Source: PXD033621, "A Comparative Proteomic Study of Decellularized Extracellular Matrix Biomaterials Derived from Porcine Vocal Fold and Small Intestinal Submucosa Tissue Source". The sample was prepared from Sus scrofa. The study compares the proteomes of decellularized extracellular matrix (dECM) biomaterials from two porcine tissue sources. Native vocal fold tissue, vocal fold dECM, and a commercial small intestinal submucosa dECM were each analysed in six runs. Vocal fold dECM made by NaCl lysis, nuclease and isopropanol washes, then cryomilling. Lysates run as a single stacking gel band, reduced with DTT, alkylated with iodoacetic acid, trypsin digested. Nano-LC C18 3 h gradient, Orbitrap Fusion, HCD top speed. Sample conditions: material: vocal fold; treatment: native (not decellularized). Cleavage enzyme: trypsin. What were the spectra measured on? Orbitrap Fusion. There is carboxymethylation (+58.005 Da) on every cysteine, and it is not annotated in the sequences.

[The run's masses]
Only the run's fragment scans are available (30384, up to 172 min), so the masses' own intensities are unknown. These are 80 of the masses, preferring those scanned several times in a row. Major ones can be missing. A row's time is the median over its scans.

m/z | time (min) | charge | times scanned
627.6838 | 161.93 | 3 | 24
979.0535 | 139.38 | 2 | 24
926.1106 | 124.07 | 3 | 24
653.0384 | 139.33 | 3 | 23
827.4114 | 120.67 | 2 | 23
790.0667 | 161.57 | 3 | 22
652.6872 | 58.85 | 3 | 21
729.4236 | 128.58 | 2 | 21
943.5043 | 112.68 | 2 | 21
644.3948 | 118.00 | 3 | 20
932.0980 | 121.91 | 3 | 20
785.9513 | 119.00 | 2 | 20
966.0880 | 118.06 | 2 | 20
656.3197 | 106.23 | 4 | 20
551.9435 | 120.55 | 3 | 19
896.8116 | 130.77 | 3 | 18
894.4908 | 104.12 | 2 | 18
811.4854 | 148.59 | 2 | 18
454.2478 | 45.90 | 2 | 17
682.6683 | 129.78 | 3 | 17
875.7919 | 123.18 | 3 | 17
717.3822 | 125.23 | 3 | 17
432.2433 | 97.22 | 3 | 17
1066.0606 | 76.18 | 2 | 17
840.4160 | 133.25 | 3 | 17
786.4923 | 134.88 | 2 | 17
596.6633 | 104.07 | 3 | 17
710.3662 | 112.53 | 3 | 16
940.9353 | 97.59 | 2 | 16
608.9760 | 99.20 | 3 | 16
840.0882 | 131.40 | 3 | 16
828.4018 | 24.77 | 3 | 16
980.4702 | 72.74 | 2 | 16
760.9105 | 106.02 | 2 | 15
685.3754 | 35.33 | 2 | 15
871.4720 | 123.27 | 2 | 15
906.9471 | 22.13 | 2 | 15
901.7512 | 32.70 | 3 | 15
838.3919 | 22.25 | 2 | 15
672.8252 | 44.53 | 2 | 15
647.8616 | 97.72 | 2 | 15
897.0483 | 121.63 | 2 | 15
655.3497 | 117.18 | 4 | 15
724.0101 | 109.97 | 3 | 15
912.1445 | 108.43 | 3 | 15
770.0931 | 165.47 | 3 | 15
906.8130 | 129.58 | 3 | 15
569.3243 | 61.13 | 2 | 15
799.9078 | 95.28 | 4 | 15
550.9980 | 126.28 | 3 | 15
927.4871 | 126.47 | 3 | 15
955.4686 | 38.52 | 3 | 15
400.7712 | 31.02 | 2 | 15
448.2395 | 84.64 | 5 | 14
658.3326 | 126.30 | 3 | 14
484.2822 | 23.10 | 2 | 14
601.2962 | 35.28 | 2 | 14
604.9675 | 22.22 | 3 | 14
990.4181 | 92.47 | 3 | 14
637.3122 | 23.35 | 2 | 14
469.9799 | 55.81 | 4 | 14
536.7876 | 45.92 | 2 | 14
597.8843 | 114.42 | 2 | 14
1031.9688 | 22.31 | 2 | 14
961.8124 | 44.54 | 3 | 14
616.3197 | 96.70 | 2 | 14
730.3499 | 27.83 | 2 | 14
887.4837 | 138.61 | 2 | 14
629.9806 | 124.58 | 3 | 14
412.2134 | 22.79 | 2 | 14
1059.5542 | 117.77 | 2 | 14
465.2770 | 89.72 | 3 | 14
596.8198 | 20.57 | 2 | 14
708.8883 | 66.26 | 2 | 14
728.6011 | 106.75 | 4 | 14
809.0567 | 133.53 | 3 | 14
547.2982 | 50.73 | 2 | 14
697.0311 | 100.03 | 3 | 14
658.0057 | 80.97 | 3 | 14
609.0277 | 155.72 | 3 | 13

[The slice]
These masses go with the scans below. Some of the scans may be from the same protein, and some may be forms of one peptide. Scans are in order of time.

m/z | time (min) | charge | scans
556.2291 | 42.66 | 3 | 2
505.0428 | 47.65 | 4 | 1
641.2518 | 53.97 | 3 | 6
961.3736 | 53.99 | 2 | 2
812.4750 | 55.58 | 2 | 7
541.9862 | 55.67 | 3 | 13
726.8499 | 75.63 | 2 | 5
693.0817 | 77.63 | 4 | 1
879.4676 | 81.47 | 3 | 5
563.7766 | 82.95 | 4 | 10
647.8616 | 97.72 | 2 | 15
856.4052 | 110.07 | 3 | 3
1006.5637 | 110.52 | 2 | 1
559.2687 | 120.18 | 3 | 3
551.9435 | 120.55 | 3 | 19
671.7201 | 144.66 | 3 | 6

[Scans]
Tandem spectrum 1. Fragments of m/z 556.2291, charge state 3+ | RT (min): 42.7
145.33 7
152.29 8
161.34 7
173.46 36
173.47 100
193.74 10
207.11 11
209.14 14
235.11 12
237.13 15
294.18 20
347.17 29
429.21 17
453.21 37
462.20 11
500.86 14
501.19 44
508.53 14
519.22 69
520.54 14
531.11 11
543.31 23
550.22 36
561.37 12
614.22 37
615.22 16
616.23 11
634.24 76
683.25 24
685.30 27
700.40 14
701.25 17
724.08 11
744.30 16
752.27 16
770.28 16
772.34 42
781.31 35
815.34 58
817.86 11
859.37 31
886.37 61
Peak identities:
| m/z | ion |
|---|---|
| 347.17 | y3 |
| 462.20 | y4 |
| 519.22 | y5 |
| 634.24 | y6 |
| 781.31 | y7 |
| 744.30 | b7 |
| 815.34 | b8 |
| 886.37 | b9 |
| 616.23 | y6-H2O |
| 550.22 | precursor-H2O 3+ |
Ranked matches:
#1 TGEHDFGAAFDGDGDR, probability 90%
Source protein: Phosphoglucomutase-1 (A0A480K2R3)

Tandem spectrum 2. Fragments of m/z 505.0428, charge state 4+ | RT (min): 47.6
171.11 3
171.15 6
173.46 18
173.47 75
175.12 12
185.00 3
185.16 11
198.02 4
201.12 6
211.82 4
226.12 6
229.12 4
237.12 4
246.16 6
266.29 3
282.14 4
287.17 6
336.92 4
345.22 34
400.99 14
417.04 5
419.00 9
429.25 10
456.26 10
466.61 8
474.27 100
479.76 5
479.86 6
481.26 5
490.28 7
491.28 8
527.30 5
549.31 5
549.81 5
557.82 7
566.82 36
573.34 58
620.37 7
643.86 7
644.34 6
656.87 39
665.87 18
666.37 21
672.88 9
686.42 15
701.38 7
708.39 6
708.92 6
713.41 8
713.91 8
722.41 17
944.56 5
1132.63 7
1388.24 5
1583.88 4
Peak identities:
| m/z | ion |
|---|---|
| 175.12 | y1 |
| 246.16 | y2 |
| 345.22 | y3 |
| 474.27 | y4 |
| 573.34 | y5 |
| 287.17 | y5 2+ |
| 686.42 | y6 |
| 620.37 | b5 |
| 944.56 | b8 |
| 1132.63 | b10 |
| 566.82 | b10 2+ |
| 665.87 | b12 2+ |
| 722.41 | b13 2+ |
| 456.26 | y4-H2O |
| 557.82 | b10-H2O 2+ |
| 656.87 | b12-H2O 2+ |
| 713.41 | b13-H2O 2+ |
| 713.91 | b13-NH3 2+ |
| 237.12 | a2 |
| 171.11 | internal VA |
| 201.12 | internal VE-CO |
| 226.12 | internal PQ |
| 229.12 | internal VE |
| 666.37 | b12 2+ isotope |
Ranked matches:
#1 YTKKVPQVSTPTLVEVAR with an M+1 precursor, probability 99%
Source protein: Albumin (ALB, P08835)

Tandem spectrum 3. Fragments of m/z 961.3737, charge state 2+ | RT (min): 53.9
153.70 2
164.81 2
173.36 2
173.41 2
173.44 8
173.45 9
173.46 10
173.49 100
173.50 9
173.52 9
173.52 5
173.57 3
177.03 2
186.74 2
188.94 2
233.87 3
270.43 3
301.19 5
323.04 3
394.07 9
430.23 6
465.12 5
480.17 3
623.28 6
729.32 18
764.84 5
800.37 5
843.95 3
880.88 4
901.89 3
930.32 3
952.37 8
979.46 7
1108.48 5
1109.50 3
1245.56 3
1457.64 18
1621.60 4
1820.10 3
Peak identities:
| m/z | ion |
|---|---|
| 301.19 | y3 |
| 430.23 | y4 |
| 979.46 | y9 |
| 1108.48 | y10 |
| 1245.56 | y11 |
| 623.28 | y11 2+ |
| 1457.64 | y13 |
| 729.32 | y13 2+ |
| 764.84 | y14 2+ |
| 800.37 | y15 2+ |
| 880.88 | y16 2+ |
| 323.04 | b2 |
| 394.07 | b3 |
| 465.12 | b4 |
| 952.37 | precursor-H2O 2+ |
Ranked matches:
#1 CCAAPDHEACFAVEGPK, probability 99%
Source protein: Albumin (ALB, P08835)

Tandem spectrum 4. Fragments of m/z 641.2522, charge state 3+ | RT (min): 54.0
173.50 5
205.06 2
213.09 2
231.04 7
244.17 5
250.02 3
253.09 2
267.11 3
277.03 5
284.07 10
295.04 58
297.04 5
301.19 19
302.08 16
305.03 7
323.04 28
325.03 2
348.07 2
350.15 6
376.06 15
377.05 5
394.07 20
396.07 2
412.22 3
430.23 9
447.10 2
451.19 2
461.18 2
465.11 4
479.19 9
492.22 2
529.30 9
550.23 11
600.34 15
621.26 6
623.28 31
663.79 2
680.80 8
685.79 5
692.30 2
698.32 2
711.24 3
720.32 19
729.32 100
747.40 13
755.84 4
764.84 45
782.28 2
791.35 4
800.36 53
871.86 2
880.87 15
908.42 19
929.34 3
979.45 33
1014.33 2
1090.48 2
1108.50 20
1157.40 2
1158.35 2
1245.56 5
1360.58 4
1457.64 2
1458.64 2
Same neutral mass as scan 3, at another charge and at about the same time. Recurring here: scan 3's y10, y11, y11 2+, y13, y13 2+, y14 2+, y15 2+ and y16 2+.
Peak identities:
| m/z | ion |
|---|---|
| 244.17 | y2 |
| 301.19 | y3 |
| 430.23 | y4 |
| 529.30 | y5 |
| 600.34 | y6 |
| 747.40 | y7 |
| 908.42 | y8 |
| 979.45 | y9 |
| 1108.50 | y10 |
| 1245.56 | y11 |
| 623.28 | y11 2+ |
| 1360.58 | y12 |
| 680.80 | y12 2+ |
| 1457.64 | y13 |
| 729.32 | y13 2+ |
| 764.84 | y14 2+ |
| 800.36 | y15 2+ |
| 880.87 | y16 2+ |
| 323.04 | b2 |
| 394.07 | b3 |
| 465.11 | b4 |
| 1014.33 | b9 |
| 412.22 | y4-H2O |
| 1090.48 | y10-H2O |
| 720.32 | y13-H2O 2+ |
| 755.84 | y14-H2O 2+ |
| 791.35 | y15-H2O 2+ |
| 871.86 | y16-H2O 2+ |
| 305.03 | b2-H2O |
| 376.06 | b3-H2O |
| 447.10 | b4-H2O |
| 295.04 | a2 |
| 213.09 | internal PD |
| 253.09 | internal DH |
| 267.11 | internal HE |
| 350.15 | internal PDH |
| 479.19 | internal PDHE |
| 550.23 | internal PDHEA |
| 711.24 | internal PDHEAC |
| 1458.64 | y13 isotope |
Ranked matches:
#1 CCAAPDHEACFAVEGPK, probability 99%
Source protein: Albumin (ALB, P08835)

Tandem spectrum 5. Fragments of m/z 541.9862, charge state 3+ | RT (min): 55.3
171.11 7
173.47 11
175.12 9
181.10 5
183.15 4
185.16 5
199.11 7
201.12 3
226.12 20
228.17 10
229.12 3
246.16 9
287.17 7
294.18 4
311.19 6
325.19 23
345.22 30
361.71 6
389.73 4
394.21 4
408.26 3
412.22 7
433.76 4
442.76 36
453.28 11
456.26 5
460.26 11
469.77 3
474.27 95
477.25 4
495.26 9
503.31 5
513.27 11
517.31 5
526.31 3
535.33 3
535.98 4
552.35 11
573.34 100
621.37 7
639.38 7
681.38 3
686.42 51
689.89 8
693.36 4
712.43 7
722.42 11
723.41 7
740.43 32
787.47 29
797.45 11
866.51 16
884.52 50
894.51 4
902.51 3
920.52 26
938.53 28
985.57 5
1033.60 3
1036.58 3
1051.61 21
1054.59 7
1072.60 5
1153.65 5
Peak identities:
| m/z | ion |
|---|---|
| 175.12 | y1 |
| 246.16 | y2 |
| 345.22 | y3 |
| 474.27 | y4 |
| 573.34 | y5 |
| 287.17 | y5 2+ |
| 686.42 | y6 |
| 787.47 | y7 |
| 884.52 | y8 |
| 442.76 | y8 2+ |
| 985.57 | y9 |
| 1072.60 | y10 |
| 228.17 | b2 |
| 453.28 | b4 |
| 552.35 | b5 |
| 639.38 | b6 |
| 740.43 | b7 |
| 938.53 | b9 |
| 469.77 | b9 2+ |
| 1051.61 | b10 |
| 526.31 | b10 2+ |
| 456.26 | y4-H2O |
| 866.51 | y8-H2O |
| 433.76 | y8-H2O 2+ |
| 1054.59 | y10-H2O |
| 1153.65 | y11-H2O |
| 535.33 | b5-NH3 |
| 621.37 | b6-H2O |
| 311.19 | b6-H2O 2+ |
| 722.42 | b7-H2O |
| 361.71 | b7-H2O 2+ |
| 920.52 | b9-H2O |
| 1033.60 | b10-H2O |
| 517.31 | b10-H2O 2+ |
| 681.38 | b13-NH3 2+ |
| 712.43 | a7 |
| 535.98 | precursor-H2O 3+ |
| 171.11 | internal VA |
| 181.10 | internal TP-H2O |
| 199.11 | internal TP |
| 201.12 | internal VE-CO |
| 226.12 | internal PQ |
| 229.12 | internal VE |
| 325.19 | internal VPQ |
| 412.22 | internal PQVS |
| 513.27 | internal PQVST |
Ranked matches:
#1 KVPQVSTPTLVEVAR, probability 99%
Source protein: Albumin (ALB, P08835)

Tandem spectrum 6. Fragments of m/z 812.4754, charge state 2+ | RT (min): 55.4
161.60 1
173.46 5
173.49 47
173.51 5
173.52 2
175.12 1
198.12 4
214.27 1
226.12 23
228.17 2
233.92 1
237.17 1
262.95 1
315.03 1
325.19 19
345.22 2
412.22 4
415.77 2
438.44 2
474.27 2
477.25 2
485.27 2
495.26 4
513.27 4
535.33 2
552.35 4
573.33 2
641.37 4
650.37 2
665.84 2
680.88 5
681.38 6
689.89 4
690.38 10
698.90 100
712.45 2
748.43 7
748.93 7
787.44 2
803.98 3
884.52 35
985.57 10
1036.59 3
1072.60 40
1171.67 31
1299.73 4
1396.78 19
The same neutral mass as scan 5, at another charge and at about the same time. Shared peaks include that scan's b5, y1, y3, y4, y5, y8, y9 and y10.
Peak identities:
| m/z | ion |
|---|---|
| 175.12 | y1 |
| 345.22 | y3 |
| 474.27 | y4 |
| 573.33 | y5 |
| 884.52 | y8 |
| 985.57 | y9 |
| 1072.60 | y10 |
| 1171.67 | y11 |
| 1299.73 | y12 |
| 650.37 | y12 2+ |
| 1396.78 | y13 |
| 698.90 | y13 2+ |
| 748.43 | y14 2+ |
| 228.17 | b2 |
| 552.35 | b5 |
| 641.37 | y12-H2O 2+ |
| 690.38 | y13-NH3 2+ |
| 535.33 | b5-NH3 |
| 681.38 | b13-NH3 2+ |
| 198.12 | internal PQ-CO |
| 226.12 | internal PQ |
| 325.19 | internal VPQ |
| 412.22 | internal PQVS |
| 513.27 | internal PQVST |
| 748.93 | y14 2+ isotope |
Ranked matches:
#1 KVPQVSTPTLVEVAR, probability 99%
Source protein: Albumin (ALB, P08835)

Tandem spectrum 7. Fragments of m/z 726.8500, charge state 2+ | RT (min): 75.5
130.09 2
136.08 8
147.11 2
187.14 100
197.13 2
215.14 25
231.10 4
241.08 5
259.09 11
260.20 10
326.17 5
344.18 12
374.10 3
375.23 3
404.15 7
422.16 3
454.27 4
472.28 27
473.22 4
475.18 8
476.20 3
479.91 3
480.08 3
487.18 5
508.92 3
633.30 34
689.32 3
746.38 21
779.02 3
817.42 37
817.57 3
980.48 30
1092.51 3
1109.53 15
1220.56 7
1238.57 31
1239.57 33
Peak identities:
| m/z | ion |
|---|---|
| 147.11 | y1 |
| 260.20 | y2 |
| 375.23 | y3 |
| 472.28 | y4 |
| 633.30 | y5 |
| 746.38 | y6 |
| 817.42 | y7 |
| 980.48 | y8 |
| 1109.53 | y9 |
| 1238.57 | y10 |
| 215.14 | b2 |
| 344.18 | b3 |
| 130.09 | y1-NH3 |
| 454.27 | y4-H2O |
| 1092.51 | y9-NH3 |
| 1220.56 | y10-H2O |
| 197.13 | b2-H2O |
| 326.17 | b3-H2O |
| 689.32 | b6-H2O |
| 187.14 | a2 |
| 231.10 | internal EE-CO |
| 241.08 | internal EE-H2O |
| 259.09 | internal EE |
| 374.10 | internal CPD |
| 404.15 | internal EEY-H2O |
| 422.16 | internal EEY |
| 136.08 | Y immonium |
| 1239.57 | y10 isotope |
Ranked matches:
#1 TIEEYAICPDLK, probability 99%
Source protein: Phosphoglucomutase-1 (A0A480K2R3)

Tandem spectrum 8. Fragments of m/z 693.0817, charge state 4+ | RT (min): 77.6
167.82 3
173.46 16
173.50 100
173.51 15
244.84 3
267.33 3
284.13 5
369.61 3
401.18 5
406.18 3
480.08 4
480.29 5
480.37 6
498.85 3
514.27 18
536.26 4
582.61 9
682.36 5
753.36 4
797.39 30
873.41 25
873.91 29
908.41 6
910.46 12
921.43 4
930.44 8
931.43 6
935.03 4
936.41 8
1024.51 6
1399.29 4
Peak identities:
| m/z | ion |
|---|---|
| 908.41 | y7 |
| 873.41 | y14 2+ |
| 582.61 | y14 3+ |
| 930.44 | y15 2+ |
| 401.18 | b3 |
| 514.27 | b4 |
| 682.36 | b6 |
| 797.39 | b7 |
| 910.46 | b8 |
| 1024.51 | b9 |
| 921.43 | y15-H2O 2+ |
| 284.13 | internal PAD |
| 873.91 | y14 2+ isotope |
Ranked matches:
#1 RDELPADLNPLEHDFVEDKEVCK, probability 90%
Source protein: Albumin (ALB, P08835)

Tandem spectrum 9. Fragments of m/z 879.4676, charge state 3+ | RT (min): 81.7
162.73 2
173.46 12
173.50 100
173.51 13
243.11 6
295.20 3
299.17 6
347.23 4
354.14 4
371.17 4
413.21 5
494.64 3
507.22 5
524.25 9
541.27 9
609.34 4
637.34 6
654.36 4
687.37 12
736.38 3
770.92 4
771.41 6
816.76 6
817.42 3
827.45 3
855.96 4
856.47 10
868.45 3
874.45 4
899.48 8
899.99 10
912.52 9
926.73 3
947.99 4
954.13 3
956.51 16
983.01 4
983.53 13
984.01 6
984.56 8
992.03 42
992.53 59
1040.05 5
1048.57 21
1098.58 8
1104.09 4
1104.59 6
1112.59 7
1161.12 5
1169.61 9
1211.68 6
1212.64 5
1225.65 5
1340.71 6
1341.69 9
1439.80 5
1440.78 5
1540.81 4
Peak identities:
| m/z | ion |
|---|---|
| 347.23 | y3 |
| 687.37 | y6 |
| 912.52 | y8 |
| 983.53 | y9 |
| 1098.58 | y10 |
| 1211.68 | y11 |
| 1340.71 | y12 |
| 1439.80 | y13 |
| 1540.81 | y14 |
| 770.92 | y14 2+ |
| 827.45 | y15 2+ |
| 855.96 | y16 2+ |
| 899.48 | y17 2+ |
| 956.51 | y18 2+ |
| 992.03 | y19 2+ |
| 1048.57 | y20 2+ |
| 1112.59 | y21 2+ |
| 1169.61 | y22 2+ |
| 299.17 | b3 |
| 413.21 | b4 |
| 541.27 | b5 |
| 654.36 | b6 |
| 947.99 | y18-NH3 2+ |
| 983.01 | y19-H2O 2+ |
| 1040.05 | y20-NH3 2+ |
| 1104.09 | y21-NH3 2+ |
| 1161.12 | y22-NH3 2+ |
| 524.25 | b5-NH3 |
| 637.34 | b6-NH3 |
| 243.11 | internal QN |
| 371.17 | internal QNQ |
| 771.41 | y14 2+ isotope |
| 899.99 | y17 2+ isotope |
| 992.53 | y19 2+ isotope |
| 1104.59 | y21-NH3 2+ isotope |
Ranked matches:
#1 GLQNQIANSGLTVELDAPKPQDLSK, probability 99%
Source protein: Keratin 18 (KRT18, A0A5G2RBD3) (or a close relative)

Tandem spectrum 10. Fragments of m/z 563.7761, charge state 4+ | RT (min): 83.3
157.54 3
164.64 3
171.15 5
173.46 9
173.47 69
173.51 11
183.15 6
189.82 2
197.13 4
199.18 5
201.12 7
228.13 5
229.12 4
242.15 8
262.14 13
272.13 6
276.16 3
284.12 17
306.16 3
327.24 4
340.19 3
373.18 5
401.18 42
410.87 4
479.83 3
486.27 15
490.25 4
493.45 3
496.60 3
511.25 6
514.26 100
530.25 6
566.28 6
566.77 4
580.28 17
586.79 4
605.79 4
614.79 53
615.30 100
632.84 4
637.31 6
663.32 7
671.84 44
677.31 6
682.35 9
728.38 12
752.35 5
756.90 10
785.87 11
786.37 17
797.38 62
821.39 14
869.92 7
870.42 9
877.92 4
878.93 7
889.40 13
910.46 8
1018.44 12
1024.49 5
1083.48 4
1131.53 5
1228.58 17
Against scan 8, this peptide measures about 517.22 Da lighter. Recurring here: scan 8's b3, b4, b6, b7 and b8. Moved by the same mass, divided by the ion's charge: that scan's y14 2+ to 614.79 (y10 2+ here).
Peak identities:
| m/z | ion |
|---|---|
| 262.14 | y2 |
| 490.25 | y4 |
| 637.31 | y5 |
| 752.35 | y6 |
| 889.40 | y7 |
| 1018.44 | y8 |
| 1131.53 | y9 |
| 1228.58 | y10 |
| 614.79 | y10 2+ |
| 785.87 | y13 2+ |
| 821.39 | y14 2+ |
| 869.92 | y15 2+ |
| 580.28 | y15 3+ |
| 272.13 | b2 |
| 401.18 | b3 |
| 514.26 | b4 |
| 306.16 | b5 2+ |
| 682.35 | b6 |
| 797.38 | b7 |
| 910.46 | b8 |
| 605.79 | y10-H2O 2+ |
| 373.18 | a3 |
| 486.27 | a4 |
| 201.12 | internal DL-CO |
| 228.13 | internal LN |
| 229.12 | internal DL |
| 284.12 | internal PAD |
| 340.19 | internal ELP |
| 511.25 | internal PADLN |
| 786.37 | y13 2+ isotope |
| 870.42 | y15 2+ isotope |
Ranked matches:
#1 RDELPADLNPLEHDFVEDK, probability 99%
Source protein: Albumin (ALB, P08835)

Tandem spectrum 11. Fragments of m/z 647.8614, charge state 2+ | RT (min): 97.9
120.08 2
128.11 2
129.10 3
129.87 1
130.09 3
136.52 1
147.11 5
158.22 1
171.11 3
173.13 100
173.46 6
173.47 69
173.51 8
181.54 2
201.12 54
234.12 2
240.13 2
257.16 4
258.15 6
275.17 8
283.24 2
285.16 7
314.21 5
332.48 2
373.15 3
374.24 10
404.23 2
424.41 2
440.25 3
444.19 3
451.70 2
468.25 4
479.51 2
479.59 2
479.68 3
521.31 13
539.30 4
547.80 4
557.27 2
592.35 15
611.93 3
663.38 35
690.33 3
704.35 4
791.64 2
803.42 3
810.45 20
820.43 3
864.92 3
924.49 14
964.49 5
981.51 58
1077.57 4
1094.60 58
Peak identities:
| m/z | ion |
|---|---|
| 147.11 | y1 |
| 275.17 | y2 |
| 374.24 | y3 |
| 521.31 | y4 |
| 592.35 | y5 |
| 663.38 | y6 |
| 810.45 | y7 |
| 924.49 | y8 |
| 981.51 | y9 |
| 1094.60 | y10 |
| 547.80 | y10 2+ |
| 201.12 | b2 |
| 314.21 | b3 |
| 129.10 | y1-H2O |
| 130.09 | y1-NH3 |
| 257.16 | y2-H2O |
| 258.15 | y2-NH3 |
| 964.49 | y9-NH3 |
| 1077.57 | y10-NH3 |
| 468.25 | b5-NH3 |
| 173.13 | a2 |
| 171.11 | internal LG |
| 285.16 | internal LGN |
| 120.08 | F immonium |
Ranked matches:
#1 TVLGNFAAFVQK, probability 99%
Source protein: Albumin (ALB, P08835)

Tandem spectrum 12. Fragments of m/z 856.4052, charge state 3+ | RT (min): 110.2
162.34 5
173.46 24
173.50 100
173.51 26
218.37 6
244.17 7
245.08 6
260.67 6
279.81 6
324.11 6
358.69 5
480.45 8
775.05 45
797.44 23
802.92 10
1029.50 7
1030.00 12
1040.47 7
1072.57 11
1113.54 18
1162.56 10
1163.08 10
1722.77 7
Peak identities:
| m/z | ion |
|---|---|
| 244.17 | y2 |
| 797.44 | y7 |
| 1072.57 | y9 |
| 1029.50 | y17 2+ |
| 1113.54 | y19 2+ |
| 775.05 | y20 3+ |
| 245.08 | b2 |
| 324.11 | b3-H2O |
| 1030.00 | y17 2+ isotope |
Ranked matches:
#1 EDPPACYATVFDKFQPLVDEPK, probability 90%
Source protein: Albumin (ALB, P08835)

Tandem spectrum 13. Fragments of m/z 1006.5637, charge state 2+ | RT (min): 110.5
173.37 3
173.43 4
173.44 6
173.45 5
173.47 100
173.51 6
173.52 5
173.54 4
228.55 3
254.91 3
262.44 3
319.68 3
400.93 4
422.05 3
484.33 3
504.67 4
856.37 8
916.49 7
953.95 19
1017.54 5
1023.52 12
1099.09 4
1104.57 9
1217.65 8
Peak identities:
| m/z | ion |
|---|---|
| 916.49 | y8 |
| 1017.54 | y9 |
| 1104.57 | y10 |
| 1217.65 | y11 |
Ranked matches:
#1 LVIGQNGILSTPAVSCIIR, probability 60%
Source protein: Phosphoglucomutase-1 (A0A480K2R3), if the peptide is right

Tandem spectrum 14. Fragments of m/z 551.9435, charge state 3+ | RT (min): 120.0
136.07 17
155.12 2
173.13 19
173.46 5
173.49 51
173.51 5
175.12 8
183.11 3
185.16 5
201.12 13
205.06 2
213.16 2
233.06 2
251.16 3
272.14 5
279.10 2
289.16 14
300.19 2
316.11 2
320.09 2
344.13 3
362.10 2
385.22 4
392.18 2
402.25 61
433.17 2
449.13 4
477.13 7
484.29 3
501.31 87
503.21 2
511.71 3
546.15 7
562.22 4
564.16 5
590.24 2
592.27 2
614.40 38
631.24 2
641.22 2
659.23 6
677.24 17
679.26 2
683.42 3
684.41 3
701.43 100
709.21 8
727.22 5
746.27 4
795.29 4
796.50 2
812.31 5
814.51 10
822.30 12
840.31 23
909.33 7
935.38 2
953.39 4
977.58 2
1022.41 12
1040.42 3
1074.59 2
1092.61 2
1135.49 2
Peak identities:
| m/z | ion |
|---|---|
| 175.12 | y1 |
| 289.16 | y2 |
| 402.25 | y3 |
| 501.31 | y4 |
| 251.16 | y4 2+ |
| 614.40 | y5 |
| 701.43 | y6 |
| 814.51 | y7 |
| 977.58 | y8 |
| 1092.61 | y9 |
| 201.12 | b2 |
| 433.17 | b4 |
| 562.22 | b5 |
| 677.24 | b6 |
| 840.31 | b7 |
| 953.39 | b8 |
| 1040.42 | b9 |
| 272.14 | y2-NH3 |
| 385.22 | y3-NH3 |
| 484.29 | y4-NH3 |
| 683.42 | y6-H2O |
| 684.41 | y6-NH3 |
| 796.50 | y7-H2O |
| 1074.59 | y9-H2O |
| 183.11 | b2-H2O |
| 344.13 | b3-H2O |
| 659.23 | b6-H2O |
| 822.30 | b7-H2O |
| 935.38 | b8-H2O |
| 1022.41 | b9-H2O |
| 1135.49 | b10-H2O |
| 173.13 | a2 |
| 812.31 | a7 |
| 185.16 | internal LV-CO |
| 205.06 | internal CA-CO |
| 213.16 | internal LV |
| 233.06 | internal CA |
| 279.10 | internal DY |
| 300.19 | internal SLV |
| 316.11 | internal AED |
| 320.09 | internal SCA |
| 362.10 | internal CAE |
| 392.18 | internal DYL |
| 449.13 | internal SCAE |
| 477.13 | internal CAED |
| 136.07 | Y immonium |
Ranked matches:
#1 LSCAEDYLSLVLNR, probability 99%
Source protein: Albumin (ALB, P08835)

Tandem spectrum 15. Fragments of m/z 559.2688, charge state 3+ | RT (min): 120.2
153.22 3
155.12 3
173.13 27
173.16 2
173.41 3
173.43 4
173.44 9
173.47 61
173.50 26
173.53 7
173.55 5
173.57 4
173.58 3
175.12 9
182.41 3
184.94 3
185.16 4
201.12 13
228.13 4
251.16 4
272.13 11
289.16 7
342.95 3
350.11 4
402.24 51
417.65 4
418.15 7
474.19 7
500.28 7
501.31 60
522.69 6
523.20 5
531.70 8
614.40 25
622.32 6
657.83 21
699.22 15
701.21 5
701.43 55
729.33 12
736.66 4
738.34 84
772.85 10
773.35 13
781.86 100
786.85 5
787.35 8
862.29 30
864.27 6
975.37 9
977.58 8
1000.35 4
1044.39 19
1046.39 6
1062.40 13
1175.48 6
Relative to scan 14, this peptide measures about 21.98 Da heavier. Recurring here: that scan's y1, y2, y3, y4, y4 2+, y5, y6 and y8. Shifted by that mass: that scan's b6 to 699.22, b7 to 862.29, b8 to 975.37, b9 to 1062.40.
Peak identities:
| m/z | ion |
|---|---|
| 175.12 | y1 |
| 289.16 | y2 |
| 402.24 | y3 |
| 501.31 | y4 |
| 251.16 | y4 2+ |
| 614.40 | y5 |
| 701.43 | y6 |
| 977.58 | y8 |
| 622.32 | y10 2+ |
| 657.83 | y11 2+ |
| 738.34 | y12 2+ |
| 781.86 | y13 2+ |
| 201.12 | b2 |
| 699.22 | b6 |
| 862.29 | b7 |
| 975.37 | b8 |
| 1062.40 | b9 |
| 1175.48 | b10 |
| 272.13 | y2-NH3 |
| 729.33 | y12-H2O 2+ |
| 772.85 | y13-H2O 2+ |
| 773.35 | y13-NH3 2+ |
| 1044.39 | b9-H2O |
| 173.13 | a2 |
| 228.13 | internal LN |
Ranked matches:
#1 LSCAEDYLSLVLNR + a sodium ion in place of a proton (+21.982 Da) (site open), probability 90%
Source protein: Albumin (ALB, P08835)

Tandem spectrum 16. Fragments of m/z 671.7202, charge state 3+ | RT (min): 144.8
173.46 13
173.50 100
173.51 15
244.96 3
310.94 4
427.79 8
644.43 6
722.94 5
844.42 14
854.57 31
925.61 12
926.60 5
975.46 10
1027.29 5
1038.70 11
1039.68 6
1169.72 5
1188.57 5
Peak identities:
| m/z | ion |
|---|---|
| 644.43 | y6 |
| 854.57 | y8 |
| 427.79 | y8 2+ |
| 925.61 | y9 |
| 1038.70 | y10 |
| 1169.72 | y11 |
| 844.42 | b7 |
| 975.46 | b8 |
Ranked matches:
#1 IYQDPQVMLAPLISIALK, probability 90%
Source protein: Phosphoglucomutase-1 (A0A480K2R3)

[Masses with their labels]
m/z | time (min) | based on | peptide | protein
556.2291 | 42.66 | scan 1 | TGEHDFGAAFDGDGDR | Phosphoglucomutase-1 (A0A480K2R3)
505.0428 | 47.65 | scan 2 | YTKKVPQVSTPTLVEVAR with an M+1 precursor | ALB
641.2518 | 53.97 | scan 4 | CCAAPDHEACFAVEGPK | ALB
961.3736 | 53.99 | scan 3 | CCAAPDHEACFAVEGPK | ALB
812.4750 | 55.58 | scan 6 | KVPQVSTPTLVEVAR | ALB
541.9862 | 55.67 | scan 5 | KVPQVSTPTLVEVAR | ALB
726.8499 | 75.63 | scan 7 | TIEEYAICPDLK | Phosphoglucomutase-1 (A0A480K2R3)
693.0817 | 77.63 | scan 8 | RDELPADLNPLEHDFVEDKEVCK | ALB
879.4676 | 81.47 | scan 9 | GLQNQIANSGLTVELDAPKPQDLSK | KRT18 (or a close relative)
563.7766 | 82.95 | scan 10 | RDELPADLNPLEHDFVEDK | ALB
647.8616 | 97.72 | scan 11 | TVLGNFAAFVQK | ALB
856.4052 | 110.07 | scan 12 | EDPPACYATVFDKFQPLVDEPK | ALB
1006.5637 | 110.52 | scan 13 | LVIGQNGILSTPAVSCIIR (uncertain) | Phosphoglucomutase-1 (A0A480K2R3), if the peptide is right
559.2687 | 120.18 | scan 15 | LSCAEDYLSLVLNR + a sodium ion in place of a proton (+21.982 Da) (site open) | ALB
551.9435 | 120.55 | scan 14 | LSCAEDYLSLVLNR | ALB
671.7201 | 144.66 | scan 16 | IYQDPQVMLAPLISIALK | Phosphoglucomutase-1 (A0A480K2R3)

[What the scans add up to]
- Scans 1, 7 and 16: 3 peptides of Phosphoglucomutase-1 (A0A480K2R3). These scans cover residues 181-192, 306-321 and 556-573 of its 590 residues. Scan 13 may belong here too.
- Scans 2, 3, 4, 5, 6, 8, 10, 11, 12, 14 and 15: 8 peptides of Albumin (ALB, P08835). These scans cover residues 318-340, 387-408, 434-451, 469-482 and 569-597 of its 607 residues.